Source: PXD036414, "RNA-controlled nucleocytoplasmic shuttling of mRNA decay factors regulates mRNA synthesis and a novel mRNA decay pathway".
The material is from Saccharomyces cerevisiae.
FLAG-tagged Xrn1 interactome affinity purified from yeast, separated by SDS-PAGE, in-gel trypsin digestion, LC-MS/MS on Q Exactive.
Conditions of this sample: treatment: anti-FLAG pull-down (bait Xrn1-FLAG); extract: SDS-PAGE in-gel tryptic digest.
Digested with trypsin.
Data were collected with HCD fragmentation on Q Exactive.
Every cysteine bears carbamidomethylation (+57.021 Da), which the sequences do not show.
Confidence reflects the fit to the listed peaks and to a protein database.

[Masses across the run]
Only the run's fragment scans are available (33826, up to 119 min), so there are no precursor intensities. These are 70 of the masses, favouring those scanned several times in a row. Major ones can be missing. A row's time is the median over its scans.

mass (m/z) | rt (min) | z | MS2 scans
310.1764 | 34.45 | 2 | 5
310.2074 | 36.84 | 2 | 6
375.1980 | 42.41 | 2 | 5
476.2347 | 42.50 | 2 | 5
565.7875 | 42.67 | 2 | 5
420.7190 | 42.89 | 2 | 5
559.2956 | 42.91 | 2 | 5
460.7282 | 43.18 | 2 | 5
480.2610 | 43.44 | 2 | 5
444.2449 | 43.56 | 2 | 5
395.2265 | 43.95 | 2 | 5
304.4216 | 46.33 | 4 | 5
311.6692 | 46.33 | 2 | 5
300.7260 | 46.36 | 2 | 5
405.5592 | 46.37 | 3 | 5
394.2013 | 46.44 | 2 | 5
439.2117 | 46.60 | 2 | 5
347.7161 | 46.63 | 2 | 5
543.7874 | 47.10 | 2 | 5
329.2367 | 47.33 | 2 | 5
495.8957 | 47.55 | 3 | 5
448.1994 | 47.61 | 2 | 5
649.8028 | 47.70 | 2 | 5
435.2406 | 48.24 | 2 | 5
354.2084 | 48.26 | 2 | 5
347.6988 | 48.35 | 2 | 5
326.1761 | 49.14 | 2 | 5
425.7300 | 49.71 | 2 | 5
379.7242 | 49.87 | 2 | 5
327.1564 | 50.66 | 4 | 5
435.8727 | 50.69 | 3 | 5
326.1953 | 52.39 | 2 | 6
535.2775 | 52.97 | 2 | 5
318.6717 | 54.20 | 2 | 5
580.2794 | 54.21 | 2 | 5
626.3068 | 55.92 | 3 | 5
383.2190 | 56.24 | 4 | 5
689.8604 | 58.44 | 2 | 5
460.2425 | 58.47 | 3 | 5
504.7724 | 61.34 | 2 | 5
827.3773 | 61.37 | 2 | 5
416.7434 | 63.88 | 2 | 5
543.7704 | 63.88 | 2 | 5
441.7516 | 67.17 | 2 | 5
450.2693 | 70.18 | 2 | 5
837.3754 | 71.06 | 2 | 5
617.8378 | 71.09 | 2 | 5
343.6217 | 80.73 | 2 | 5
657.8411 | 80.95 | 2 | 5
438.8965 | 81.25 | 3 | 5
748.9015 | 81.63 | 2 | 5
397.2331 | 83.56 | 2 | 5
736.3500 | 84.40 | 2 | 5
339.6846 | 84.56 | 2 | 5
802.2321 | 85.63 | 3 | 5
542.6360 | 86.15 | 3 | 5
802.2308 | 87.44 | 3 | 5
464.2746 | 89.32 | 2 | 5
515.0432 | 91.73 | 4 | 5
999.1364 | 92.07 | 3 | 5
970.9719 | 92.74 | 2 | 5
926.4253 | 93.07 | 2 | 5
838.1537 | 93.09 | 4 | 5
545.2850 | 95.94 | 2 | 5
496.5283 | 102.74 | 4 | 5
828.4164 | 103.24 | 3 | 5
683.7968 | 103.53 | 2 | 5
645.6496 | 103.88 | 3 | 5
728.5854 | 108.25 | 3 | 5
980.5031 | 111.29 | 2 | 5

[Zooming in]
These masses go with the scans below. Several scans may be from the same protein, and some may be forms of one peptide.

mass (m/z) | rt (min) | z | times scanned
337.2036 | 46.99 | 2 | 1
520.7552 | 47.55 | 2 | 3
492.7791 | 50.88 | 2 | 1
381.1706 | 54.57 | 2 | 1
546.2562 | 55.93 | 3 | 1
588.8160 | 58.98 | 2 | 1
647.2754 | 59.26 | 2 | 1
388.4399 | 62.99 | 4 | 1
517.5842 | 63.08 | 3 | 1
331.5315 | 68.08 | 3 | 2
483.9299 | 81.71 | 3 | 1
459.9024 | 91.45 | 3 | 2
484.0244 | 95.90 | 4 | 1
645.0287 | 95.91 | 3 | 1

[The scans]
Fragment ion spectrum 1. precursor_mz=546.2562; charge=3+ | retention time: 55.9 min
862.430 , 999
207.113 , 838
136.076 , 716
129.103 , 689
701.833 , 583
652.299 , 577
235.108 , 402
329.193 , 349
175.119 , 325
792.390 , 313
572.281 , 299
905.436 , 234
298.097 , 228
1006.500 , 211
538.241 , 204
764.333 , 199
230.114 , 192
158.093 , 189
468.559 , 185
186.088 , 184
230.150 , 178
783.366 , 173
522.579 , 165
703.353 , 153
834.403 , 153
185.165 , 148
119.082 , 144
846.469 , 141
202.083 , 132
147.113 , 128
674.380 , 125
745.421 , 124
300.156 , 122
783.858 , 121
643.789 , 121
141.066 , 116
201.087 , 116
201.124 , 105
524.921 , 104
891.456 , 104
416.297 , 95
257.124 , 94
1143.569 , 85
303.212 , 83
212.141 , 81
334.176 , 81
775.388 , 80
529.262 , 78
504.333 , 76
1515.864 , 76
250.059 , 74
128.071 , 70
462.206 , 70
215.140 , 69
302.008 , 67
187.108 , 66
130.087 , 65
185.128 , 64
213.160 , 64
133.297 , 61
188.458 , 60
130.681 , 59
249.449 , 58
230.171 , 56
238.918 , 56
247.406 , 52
Peptide call: AYVCHCTAEEIKR, probability 0.99
Source protein: Glutamine--tRNA ligase (GLN4, P13188)
Matched peaks:
136.076,imm. Y
158.093,y1-NH3
175.119,y1
201.087,int. AE
207.113,a2
235.108,b2
298.097,int. CH
303.212,y2
334.176,b3
416.297,y3
522.579,y12³⁺
572.281,y9²⁺
643.789,y10-NH3²⁺
652.299,y10²⁺
674.380,y5
701.833,y11²⁺
745.421,y6
783.366,y12²⁺
846.469,y7
1006.500,y8
1143.569,y9

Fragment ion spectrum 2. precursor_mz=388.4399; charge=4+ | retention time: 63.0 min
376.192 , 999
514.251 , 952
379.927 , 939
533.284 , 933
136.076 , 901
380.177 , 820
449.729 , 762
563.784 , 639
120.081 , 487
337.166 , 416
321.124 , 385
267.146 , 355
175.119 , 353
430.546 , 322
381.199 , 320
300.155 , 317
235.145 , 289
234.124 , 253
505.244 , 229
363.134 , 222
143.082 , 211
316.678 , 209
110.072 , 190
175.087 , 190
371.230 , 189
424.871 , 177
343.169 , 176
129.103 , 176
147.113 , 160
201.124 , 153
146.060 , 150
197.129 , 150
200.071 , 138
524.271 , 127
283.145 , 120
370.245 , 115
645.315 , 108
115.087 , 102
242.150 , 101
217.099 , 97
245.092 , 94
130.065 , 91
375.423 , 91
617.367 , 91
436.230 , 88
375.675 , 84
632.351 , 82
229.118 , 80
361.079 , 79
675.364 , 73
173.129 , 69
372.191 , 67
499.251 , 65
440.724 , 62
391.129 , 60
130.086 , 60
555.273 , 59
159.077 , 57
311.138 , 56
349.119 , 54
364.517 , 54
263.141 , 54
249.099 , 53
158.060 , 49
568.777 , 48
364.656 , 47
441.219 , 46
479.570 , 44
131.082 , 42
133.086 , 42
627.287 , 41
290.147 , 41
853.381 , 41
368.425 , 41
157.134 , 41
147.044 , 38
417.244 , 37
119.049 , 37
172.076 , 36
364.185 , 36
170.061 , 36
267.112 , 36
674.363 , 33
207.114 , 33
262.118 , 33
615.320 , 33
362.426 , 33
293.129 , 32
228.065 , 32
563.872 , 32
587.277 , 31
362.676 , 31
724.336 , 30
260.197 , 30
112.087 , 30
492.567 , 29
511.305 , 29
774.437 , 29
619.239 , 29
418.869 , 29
Peptide call: NFYVEHESVRDR, probability 0.98
Source protein: ATP-dependent RNA helicase DBP2 (DBP2, P24783)
Matched peaks:
110.072,imm. H
112.087,imm. R-NH3
120.081,imm. F
136.076,imm. Y
175.119,y1
201.124,int. VE-CO
229.118,int. VE
234.124,a2
235.145,int. YV-CO
245.092,b2-NH3
262.118,b2
263.141,int. YV
283.145,int. FY-CO
290.147,y2
300.155,y7³⁺
311.138,int. FY
316.678,y5²⁺
343.169,y8³⁺
372.191,y6-H2O²⁺
376.192,y9³⁺
381.199,y6²⁺
430.546,y10³⁺
440.724,y7-H2O²⁺
441.219,y7-NH3²⁺
449.729,y7²⁺
479.570,y11³⁺
505.244,y8-H2O²⁺
514.251,y8²⁺
555.273,y9-NH3²⁺
563.784,y9²⁺
615.320,y5-NH3
632.351,y5
645.315,y10²⁺

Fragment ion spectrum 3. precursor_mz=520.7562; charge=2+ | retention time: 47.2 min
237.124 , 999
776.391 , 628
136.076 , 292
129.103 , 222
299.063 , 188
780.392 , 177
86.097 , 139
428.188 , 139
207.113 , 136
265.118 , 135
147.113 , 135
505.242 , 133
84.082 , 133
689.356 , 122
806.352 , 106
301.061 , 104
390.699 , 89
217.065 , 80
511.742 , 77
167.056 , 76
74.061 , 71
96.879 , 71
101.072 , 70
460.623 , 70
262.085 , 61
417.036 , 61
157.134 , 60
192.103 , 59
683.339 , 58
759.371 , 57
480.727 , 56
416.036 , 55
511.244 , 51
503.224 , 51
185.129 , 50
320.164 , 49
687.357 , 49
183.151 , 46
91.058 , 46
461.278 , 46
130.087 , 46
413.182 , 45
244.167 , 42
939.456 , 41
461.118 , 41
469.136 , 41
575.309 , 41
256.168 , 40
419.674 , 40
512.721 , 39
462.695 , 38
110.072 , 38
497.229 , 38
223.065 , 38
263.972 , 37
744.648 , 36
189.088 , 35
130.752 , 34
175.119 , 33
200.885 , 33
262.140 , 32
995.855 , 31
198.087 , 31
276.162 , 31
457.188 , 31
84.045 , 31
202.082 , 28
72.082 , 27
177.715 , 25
Peptide call: TYSNNSNLK, probability 0.99
Source protein: Nuclear GTP-binding protein NUG1 (NUG1, P40010)
Matched peaks:
74.061,a1
84.082,imm. K-NH3
86.097,imm. L/I
129.103,y1-H2O
130.087,y1-NH3
136.076,imm. Y
147.113,y1
202.082,int. SN
237.124,a2
265.118,b2
461.278,y4
511.742,parent-H2O²⁺
575.309,y5
689.356,y6
759.371,y7-NH3
776.391,y7
939.456,y8

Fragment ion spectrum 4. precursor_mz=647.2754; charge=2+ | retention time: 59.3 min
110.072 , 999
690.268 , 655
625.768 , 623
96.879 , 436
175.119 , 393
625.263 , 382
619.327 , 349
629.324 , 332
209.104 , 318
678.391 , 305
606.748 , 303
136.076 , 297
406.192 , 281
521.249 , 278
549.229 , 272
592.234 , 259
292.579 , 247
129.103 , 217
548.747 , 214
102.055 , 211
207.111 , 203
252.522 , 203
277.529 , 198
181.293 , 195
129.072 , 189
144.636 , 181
Peptide call: unidentified

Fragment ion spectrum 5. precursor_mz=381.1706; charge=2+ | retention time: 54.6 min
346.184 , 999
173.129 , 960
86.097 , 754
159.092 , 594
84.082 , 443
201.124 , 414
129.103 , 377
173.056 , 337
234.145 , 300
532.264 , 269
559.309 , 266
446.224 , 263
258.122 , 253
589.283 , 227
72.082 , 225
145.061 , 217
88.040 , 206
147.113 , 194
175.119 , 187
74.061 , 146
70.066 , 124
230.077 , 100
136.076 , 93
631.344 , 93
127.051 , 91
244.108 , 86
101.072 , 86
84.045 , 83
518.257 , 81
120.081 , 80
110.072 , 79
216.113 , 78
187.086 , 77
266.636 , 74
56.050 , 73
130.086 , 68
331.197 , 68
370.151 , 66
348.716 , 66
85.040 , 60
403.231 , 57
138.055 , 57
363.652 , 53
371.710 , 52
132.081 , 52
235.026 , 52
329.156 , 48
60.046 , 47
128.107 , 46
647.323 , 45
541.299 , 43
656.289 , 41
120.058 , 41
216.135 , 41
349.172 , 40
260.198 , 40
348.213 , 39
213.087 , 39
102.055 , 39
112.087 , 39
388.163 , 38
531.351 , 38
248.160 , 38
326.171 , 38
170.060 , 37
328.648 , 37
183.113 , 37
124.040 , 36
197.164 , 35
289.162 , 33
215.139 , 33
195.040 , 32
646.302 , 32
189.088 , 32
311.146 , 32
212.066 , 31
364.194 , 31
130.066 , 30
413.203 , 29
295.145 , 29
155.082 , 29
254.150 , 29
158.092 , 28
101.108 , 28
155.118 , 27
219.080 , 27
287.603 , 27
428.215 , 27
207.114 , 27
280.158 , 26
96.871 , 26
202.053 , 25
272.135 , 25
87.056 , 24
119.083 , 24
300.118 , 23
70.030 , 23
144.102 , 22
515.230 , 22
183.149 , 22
Peptide call: DGGWGNR, probability 0.99
Source protein: ATP-dependent RNA helicase DBP2 (DBP2, P24783)
Matched peaks:
87.056,imm. N
88.040,a1
112.087,imm. R-NH3
145.061,a2
158.092,y1-NH3
159.092,imm. W
173.056,b2
175.119,y1
212.066,b3-H2O
230.077,b3
258.122,y4-NH3²⁺
266.636,y4²⁺
272.135,y2-NH3
289.162,y2
295.145,y5²⁺
329.156,y3-NH3
346.184,y3
532.264,y4
589.283,y5
646.302,y6

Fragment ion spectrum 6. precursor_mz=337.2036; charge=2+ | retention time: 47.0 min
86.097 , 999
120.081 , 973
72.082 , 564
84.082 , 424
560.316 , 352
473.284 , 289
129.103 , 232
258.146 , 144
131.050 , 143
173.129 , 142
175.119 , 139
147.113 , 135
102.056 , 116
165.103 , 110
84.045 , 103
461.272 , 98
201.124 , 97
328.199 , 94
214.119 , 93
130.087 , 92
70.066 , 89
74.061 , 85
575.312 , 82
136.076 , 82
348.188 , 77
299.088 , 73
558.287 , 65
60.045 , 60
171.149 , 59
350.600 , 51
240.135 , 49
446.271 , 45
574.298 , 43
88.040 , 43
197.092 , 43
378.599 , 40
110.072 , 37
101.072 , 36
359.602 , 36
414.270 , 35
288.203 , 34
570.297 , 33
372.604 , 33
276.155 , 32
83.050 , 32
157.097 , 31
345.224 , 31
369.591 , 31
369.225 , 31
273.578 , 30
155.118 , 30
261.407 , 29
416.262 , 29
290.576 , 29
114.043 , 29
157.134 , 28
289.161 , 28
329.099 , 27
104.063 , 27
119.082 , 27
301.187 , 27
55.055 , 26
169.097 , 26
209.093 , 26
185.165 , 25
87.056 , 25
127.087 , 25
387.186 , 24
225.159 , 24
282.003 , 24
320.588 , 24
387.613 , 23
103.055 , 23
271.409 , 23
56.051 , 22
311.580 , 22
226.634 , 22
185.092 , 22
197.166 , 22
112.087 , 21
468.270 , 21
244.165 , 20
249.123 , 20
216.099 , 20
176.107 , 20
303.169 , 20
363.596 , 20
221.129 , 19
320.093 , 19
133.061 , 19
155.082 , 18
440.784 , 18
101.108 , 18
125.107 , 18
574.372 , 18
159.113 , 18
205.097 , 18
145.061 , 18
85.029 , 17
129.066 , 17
Peptide call: LSGAAVR, probability 0.95
Source protein: Serine palmitoyltransferase 2 (LCB2, P40970)
Matched peaks:
60.045,imm. S
72.082,imm. V
86.097,imm. L/I
112.087,imm. R-NH3
173.129,a2
175.119,y1
201.124,b2
216.099,int. SGA
240.135,b3-H2O
258.146,b3
328.199,parent-H2O²⁺
345.224,y3
416.262,y4
473.284,y5
560.316,y6

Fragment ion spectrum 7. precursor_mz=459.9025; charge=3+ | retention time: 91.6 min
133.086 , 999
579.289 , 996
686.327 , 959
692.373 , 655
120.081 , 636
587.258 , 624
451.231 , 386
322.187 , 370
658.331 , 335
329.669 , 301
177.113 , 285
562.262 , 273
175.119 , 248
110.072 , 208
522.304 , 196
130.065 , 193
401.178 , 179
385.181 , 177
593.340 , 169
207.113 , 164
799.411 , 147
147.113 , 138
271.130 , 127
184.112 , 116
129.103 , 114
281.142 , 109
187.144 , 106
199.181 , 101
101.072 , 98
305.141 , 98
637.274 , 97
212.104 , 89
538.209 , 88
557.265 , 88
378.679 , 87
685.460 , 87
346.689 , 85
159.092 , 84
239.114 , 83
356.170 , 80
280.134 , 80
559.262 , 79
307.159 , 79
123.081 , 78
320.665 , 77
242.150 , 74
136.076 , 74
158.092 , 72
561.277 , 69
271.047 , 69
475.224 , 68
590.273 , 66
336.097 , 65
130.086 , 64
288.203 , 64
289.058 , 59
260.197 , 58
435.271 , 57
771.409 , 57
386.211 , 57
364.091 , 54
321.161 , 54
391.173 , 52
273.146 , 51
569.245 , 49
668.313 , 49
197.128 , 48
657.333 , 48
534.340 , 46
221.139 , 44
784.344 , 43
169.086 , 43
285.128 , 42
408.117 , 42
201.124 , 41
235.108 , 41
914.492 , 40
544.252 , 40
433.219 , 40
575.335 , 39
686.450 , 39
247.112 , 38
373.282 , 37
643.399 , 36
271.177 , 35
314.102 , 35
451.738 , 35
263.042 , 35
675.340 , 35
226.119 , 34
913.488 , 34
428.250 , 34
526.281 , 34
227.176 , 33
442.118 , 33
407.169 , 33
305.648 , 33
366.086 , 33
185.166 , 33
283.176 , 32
Peptide call: ERDWVLQEFR, probability 0.99
Source protein: ATP-dependent RNA helicase DBP2 (DBP2, P24783)
Matched peaks:
101.072,imm. Q
120.081,imm. F
158.092,y1-NH3
159.092,imm. W
175.119,y1
226.119,y3²⁺
242.150,int. LQ
281.142,y4-H2O²⁺
285.128,b4-H2O²⁺
322.187,y2
346.689,y5²⁺
401.178,b3
433.219,y3-H2O
451.231,y3
559.262,a4
561.277,y4-H2O
562.262,y4-NH3
569.245,b4-H2O
579.289,y4
587.258,b4
658.331,a5
668.313,b5-H2O
675.340,y5-NH3
686.327,b5
692.373,y5
799.411,b6

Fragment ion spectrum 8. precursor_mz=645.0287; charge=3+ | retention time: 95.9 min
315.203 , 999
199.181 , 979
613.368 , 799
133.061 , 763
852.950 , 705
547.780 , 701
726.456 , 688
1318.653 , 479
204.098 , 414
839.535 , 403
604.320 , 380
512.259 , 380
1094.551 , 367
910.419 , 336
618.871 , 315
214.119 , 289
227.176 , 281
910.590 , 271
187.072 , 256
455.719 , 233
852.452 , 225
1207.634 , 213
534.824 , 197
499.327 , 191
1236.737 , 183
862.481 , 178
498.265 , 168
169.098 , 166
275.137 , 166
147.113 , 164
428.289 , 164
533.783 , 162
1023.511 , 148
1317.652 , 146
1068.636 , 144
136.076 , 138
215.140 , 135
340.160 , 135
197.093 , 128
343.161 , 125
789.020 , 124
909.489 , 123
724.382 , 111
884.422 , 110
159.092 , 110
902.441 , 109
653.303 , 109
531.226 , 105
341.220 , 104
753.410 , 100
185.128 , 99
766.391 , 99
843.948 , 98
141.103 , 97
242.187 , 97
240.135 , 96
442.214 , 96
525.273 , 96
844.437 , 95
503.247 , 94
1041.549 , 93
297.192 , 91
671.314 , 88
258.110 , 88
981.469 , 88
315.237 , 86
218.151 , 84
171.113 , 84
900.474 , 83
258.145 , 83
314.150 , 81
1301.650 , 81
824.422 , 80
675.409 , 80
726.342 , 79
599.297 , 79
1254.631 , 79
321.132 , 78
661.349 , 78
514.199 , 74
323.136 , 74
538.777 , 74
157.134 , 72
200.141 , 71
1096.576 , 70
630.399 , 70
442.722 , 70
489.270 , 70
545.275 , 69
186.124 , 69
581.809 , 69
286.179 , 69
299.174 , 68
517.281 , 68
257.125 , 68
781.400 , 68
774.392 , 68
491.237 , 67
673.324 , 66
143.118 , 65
Peptide call: SKVEHEAELALLNALPAK, probability 0.99
Source protein: Nuclear GTP-binding protein NUG1 (NUG1, P40010)
Matched peaks:
147.113,y1
200.141,y2-H2O
218.151,y2
297.192,b3-H2O
299.174,int. LNA
315.203,b3
341.220,int. LLN
428.289,y4
455.719,b8²⁺
499.327,y5
503.247,b9-H2O²⁺
512.259,b9²⁺
538.777,b10-H2O²⁺
547.780,b10²⁺
604.320,b11²⁺
613.368,y6
726.456,y7
753.410,b14²⁺
839.535,y8
910.419,b8
1023.511,b9
1094.551,b10
1207.634,b11

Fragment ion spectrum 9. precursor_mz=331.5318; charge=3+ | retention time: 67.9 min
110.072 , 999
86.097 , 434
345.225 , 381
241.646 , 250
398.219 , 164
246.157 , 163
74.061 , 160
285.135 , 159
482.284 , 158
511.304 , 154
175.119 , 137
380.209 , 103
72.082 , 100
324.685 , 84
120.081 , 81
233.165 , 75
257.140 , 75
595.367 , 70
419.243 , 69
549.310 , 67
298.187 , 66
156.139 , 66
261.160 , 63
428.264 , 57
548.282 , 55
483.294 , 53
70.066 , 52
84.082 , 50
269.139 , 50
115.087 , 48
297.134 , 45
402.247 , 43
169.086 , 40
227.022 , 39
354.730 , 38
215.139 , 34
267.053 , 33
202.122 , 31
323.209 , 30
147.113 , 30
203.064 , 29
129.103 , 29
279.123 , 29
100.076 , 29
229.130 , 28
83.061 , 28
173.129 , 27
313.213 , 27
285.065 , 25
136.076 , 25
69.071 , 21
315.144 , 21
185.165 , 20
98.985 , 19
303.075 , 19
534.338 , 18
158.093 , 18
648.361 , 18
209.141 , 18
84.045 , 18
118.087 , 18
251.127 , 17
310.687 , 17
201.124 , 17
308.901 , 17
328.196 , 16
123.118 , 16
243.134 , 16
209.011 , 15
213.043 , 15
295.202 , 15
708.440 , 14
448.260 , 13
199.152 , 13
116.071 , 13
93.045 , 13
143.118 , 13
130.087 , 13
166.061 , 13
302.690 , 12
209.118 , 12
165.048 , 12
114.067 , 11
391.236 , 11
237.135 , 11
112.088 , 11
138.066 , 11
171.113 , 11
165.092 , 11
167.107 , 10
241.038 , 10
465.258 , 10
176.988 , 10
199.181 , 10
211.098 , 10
Peptide call: HFLIHVAR, probability 0.99
Source protein: Nuclear GTP-binding protein NUG1 (NUG1, P40010)
Matched peaks:
72.082,imm. V
86.097,imm. L/I
110.072,imm. H
112.088,imm. R-NH3
120.081,imm. F
143.118,int. VA-CO
158.093,y1-NH3
171.113,int. VA
175.119,y1
209.141,int. HV-CO
229.130,y2-NH3
233.165,int. FL-CO
237.135,int. HV
241.646,y4²⁺
246.157,y2
257.140,a2
261.160,int. FL
285.135,b2
298.187,y5²⁺
324.685,b5²⁺
328.196,y3-NH3
345.225,y3
354.730,y6²⁺
380.209,b3-H2O
398.219,b3
428.264,y7²⁺
465.258,y4-NH3
482.284,y4
511.304,b4
595.367,y5
648.361,b5

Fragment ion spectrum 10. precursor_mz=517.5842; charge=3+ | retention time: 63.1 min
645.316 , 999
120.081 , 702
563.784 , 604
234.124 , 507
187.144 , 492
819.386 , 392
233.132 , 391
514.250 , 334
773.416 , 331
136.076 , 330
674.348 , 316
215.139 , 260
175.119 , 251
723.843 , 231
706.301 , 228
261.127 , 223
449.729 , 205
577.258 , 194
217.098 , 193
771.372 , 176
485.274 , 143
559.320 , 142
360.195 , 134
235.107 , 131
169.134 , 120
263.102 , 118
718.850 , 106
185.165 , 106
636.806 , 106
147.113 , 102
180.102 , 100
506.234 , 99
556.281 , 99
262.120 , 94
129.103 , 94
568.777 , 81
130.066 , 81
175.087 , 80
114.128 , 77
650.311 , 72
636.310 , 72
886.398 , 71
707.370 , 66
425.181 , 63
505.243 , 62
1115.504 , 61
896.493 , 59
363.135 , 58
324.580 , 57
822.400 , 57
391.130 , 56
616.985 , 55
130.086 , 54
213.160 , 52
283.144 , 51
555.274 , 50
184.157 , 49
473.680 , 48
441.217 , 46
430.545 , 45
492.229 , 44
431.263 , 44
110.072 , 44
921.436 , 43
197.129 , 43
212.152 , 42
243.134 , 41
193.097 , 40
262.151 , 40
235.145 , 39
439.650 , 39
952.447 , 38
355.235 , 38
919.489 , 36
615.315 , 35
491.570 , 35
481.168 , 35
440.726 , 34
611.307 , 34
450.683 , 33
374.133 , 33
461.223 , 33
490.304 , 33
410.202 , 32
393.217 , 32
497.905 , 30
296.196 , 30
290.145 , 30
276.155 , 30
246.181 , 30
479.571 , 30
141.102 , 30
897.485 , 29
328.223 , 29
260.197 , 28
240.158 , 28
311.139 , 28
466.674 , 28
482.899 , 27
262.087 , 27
Same neutral mass as scan 2, at another charge and at about the same time. Shared peaks include scan 2's y1, y2, y7²⁺, y8²⁺, y9²⁺, y10²⁺, y10³⁺ and y11³⁺.
Peptide call: NFYVEHESVRDR, probability 0.99
Source protein: ATP-dependent RNA helicase DBP2 (DBP2, P24783)
Matched peaks:
110.072,imm. H
120.081,imm. F
136.076,imm. Y
175.119,y1
234.124,a2
262.120,b2
290.145,y2
425.181,b3
430.545,y10³⁺
440.726,y7-H2O²⁺
441.217,y7-NH3²⁺
449.729,y7²⁺
479.571,y11³⁺
505.243,y8-H2O²⁺
514.250,y8²⁺
555.274,y9-NH3²⁺
563.784,y9²⁺
636.310,y10-H2O²⁺
636.806,y10-NH3²⁺
645.316,y10²⁺
718.850,y11²⁺
Probable co-eluting peptide: FDSQYM[Oxidation]VK/2 at m/z 517.24, with y1 147.113, y2 246.181, b2 263.102, y3 393.217, y4 556.281, y6 771.372, y7 886.398

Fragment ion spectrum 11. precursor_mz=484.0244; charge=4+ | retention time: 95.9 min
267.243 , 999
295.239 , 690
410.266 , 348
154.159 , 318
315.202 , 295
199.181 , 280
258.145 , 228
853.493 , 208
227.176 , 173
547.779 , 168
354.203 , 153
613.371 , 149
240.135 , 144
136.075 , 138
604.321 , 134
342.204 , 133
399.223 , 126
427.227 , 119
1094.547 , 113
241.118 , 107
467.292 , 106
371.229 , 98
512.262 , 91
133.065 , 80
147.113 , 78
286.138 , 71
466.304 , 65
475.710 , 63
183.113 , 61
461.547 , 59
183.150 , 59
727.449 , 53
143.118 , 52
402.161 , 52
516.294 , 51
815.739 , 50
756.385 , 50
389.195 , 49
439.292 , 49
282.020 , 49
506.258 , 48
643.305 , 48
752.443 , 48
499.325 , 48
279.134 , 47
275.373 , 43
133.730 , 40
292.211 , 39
The same neutral mass as scan 8, in a different charge state and at about the same time. The peaks in common include scan 8's b3, b9²⁺, b10, b10²⁺, b11²⁺, y1, y5 and y6.
Peptide call: SKVEHEAELALLNALPAK, probability 0.90
Source protein: Nuclear GTP-binding protein NUG1 (NUG1, P40010)
Matched peaks:
147.113,y1
315.202,b3
499.325,y5
512.262,b9²⁺
547.779,b10²⁺
604.321,b11²⁺
613.371,y6
1094.547,b10

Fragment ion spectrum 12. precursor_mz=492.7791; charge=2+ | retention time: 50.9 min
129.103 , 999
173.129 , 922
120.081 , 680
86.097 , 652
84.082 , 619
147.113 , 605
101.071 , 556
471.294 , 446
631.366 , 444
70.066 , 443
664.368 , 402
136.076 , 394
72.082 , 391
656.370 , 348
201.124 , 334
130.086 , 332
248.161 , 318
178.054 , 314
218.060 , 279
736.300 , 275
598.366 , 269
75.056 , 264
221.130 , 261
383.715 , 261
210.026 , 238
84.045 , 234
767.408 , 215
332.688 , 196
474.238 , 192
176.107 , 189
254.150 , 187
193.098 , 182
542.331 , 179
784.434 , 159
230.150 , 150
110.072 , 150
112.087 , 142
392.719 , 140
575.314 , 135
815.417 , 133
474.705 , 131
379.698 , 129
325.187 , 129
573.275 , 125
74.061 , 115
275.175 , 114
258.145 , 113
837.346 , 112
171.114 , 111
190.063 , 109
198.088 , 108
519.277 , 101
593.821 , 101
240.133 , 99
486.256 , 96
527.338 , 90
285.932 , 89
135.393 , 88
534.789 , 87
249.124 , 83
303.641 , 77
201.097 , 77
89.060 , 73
Peptide call: SLQNAPVQK, probability 0.99
Source protein: ATP-dependent RNA helicase DBP8 (DBP8, P38719)
Matched peaks:
70.066,imm. P
72.082,imm. V
84.045,imm. Q-NH3
84.082,imm. K-NH3
86.097,imm. L/I
101.071,imm. Q
129.103,y1-H2O
130.086,y1-NH3
147.113,y1
173.129,a2
201.124,b2
258.145,y2-NH3
275.175,y2
325.187,int. PVQ
392.719,y7²⁺
471.294,y4
542.331,y5
656.370,y6
767.408,y7-NH3
784.434,y7

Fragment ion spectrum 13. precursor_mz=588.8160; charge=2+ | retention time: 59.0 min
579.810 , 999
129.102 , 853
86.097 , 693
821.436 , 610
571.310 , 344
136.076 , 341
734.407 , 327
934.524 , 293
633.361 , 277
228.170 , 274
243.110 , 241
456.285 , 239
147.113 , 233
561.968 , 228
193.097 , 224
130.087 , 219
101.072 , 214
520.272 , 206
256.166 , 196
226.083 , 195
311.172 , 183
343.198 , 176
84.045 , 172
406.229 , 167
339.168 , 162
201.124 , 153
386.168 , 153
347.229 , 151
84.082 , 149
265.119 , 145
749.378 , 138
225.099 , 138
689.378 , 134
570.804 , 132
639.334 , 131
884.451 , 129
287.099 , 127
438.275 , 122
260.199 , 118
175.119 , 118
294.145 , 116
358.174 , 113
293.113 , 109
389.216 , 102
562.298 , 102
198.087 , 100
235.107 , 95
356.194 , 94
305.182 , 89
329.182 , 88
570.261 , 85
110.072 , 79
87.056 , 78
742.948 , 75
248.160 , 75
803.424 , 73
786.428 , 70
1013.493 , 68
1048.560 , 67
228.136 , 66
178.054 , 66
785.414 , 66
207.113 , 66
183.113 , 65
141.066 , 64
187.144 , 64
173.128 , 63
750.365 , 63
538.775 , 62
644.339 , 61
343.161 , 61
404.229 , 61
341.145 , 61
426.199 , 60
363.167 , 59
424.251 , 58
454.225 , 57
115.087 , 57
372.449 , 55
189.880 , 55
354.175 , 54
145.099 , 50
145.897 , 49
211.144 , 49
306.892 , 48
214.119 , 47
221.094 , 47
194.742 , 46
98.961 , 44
Peptide call: QNLSTINTGTK, probability 0.99
Source protein: Nuclear GTP-binding protein NUG1 (NUG1, P40010)
Matched peaks:
84.045,imm. Q-NH3
84.082,imm. K-NH3
86.097,imm. L/I
87.056,imm. N
101.072,a1
129.102,y1-H2O
130.087,y1-NH3
147.113,y1
173.128,int. LS-CO
183.113,int. LS-H2O
201.124,int. LS
225.099,b2-H2O
226.083,b2-NH3
228.136,int. NL
243.110,b2
248.160,y2
305.182,y3
311.172,int. TIN-H2O
329.182,int. TIN
339.168,b3-NH3
356.194,b3
406.229,y4
426.199,b4-NH3
520.272,y5
579.810,parent-H2O²⁺
633.361,y6
734.407,y7
803.424,y8-H2O
821.436,y8
934.524,y9
1013.493,b10-NH3
1048.560,y10

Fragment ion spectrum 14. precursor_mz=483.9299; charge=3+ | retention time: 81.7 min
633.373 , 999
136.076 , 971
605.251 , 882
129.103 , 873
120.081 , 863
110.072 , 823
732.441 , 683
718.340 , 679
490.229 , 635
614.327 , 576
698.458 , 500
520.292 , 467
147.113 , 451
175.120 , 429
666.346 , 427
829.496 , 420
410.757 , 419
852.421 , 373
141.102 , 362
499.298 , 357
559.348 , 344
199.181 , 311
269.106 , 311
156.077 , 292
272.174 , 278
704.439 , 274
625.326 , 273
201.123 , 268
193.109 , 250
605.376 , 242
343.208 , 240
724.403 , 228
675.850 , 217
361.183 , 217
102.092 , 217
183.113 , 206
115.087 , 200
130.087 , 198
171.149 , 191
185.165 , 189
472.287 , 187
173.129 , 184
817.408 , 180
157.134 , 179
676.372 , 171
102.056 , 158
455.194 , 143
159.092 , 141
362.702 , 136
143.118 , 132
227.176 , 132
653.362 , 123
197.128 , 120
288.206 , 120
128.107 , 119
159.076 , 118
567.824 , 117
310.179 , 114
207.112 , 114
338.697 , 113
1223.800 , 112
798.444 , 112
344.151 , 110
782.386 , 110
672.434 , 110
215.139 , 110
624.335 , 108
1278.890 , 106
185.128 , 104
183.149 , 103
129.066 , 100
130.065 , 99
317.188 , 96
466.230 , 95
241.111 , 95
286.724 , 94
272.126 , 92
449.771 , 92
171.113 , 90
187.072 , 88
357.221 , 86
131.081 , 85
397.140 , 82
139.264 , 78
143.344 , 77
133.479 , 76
Peptide call: RVTYLVLDEADR, probability 0.99
Source protein: ATP-dependent RNA helicase DBP2 (DBP2, P24783)
Matched peaks:
102.056,imm. E
136.076,imm. Y
175.120,y1
317.188,b5²⁺
344.151,y3-NH3
357.221,b3
361.183,y3
490.229,y4
520.292,b4
605.251,y5
605.376,a5
633.373,b5
718.340,y6
732.441,b6
817.408,y7

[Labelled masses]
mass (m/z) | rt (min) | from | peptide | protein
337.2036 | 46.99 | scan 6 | LSGAAVR | LCB2
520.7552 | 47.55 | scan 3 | TYSNNSNLK | NUG1
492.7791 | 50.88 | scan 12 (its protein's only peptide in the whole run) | SLQNAPVQK | DBP8 (rests on one peptide)
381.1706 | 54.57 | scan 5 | DGGWGNR | DBP2
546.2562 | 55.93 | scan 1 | AYVCHCTAEEIKR | GLN4
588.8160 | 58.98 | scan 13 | QNLSTINTGTK | NUG1
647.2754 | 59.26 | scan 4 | unknown | -
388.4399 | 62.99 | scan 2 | NFYVEHESVRDR | DBP2
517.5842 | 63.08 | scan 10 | NFYVEHESVRDR | DBP2
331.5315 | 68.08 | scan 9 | HFLIHVAR | NUG1
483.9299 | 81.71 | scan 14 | RVTYLVLDEADR | DBP2
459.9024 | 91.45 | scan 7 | ERDWVLQEFR | DBP2
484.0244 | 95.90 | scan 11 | SKVEHEAELALLNALPAK | NUG1
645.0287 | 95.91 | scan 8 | SKVEHEAELALLNALPAK | NUG1

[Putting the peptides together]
- Scans 2, 5, 7, 10 and 14: 4 peptides of ATP-dependent RNA helicase DBP2 (DBP2, P24783). These scans cover residues 76-87, 260-271, 398-407 and 535-541 of its 546 residues.
- Scans 3, 8, 9, 11 and 13: 4 peptides of Nuclear GTP-binding protein NUG1 (NUG1, P40010). These scans cover residues 270-278, 350-367, 413-420 and 467-477 of its 520 residues.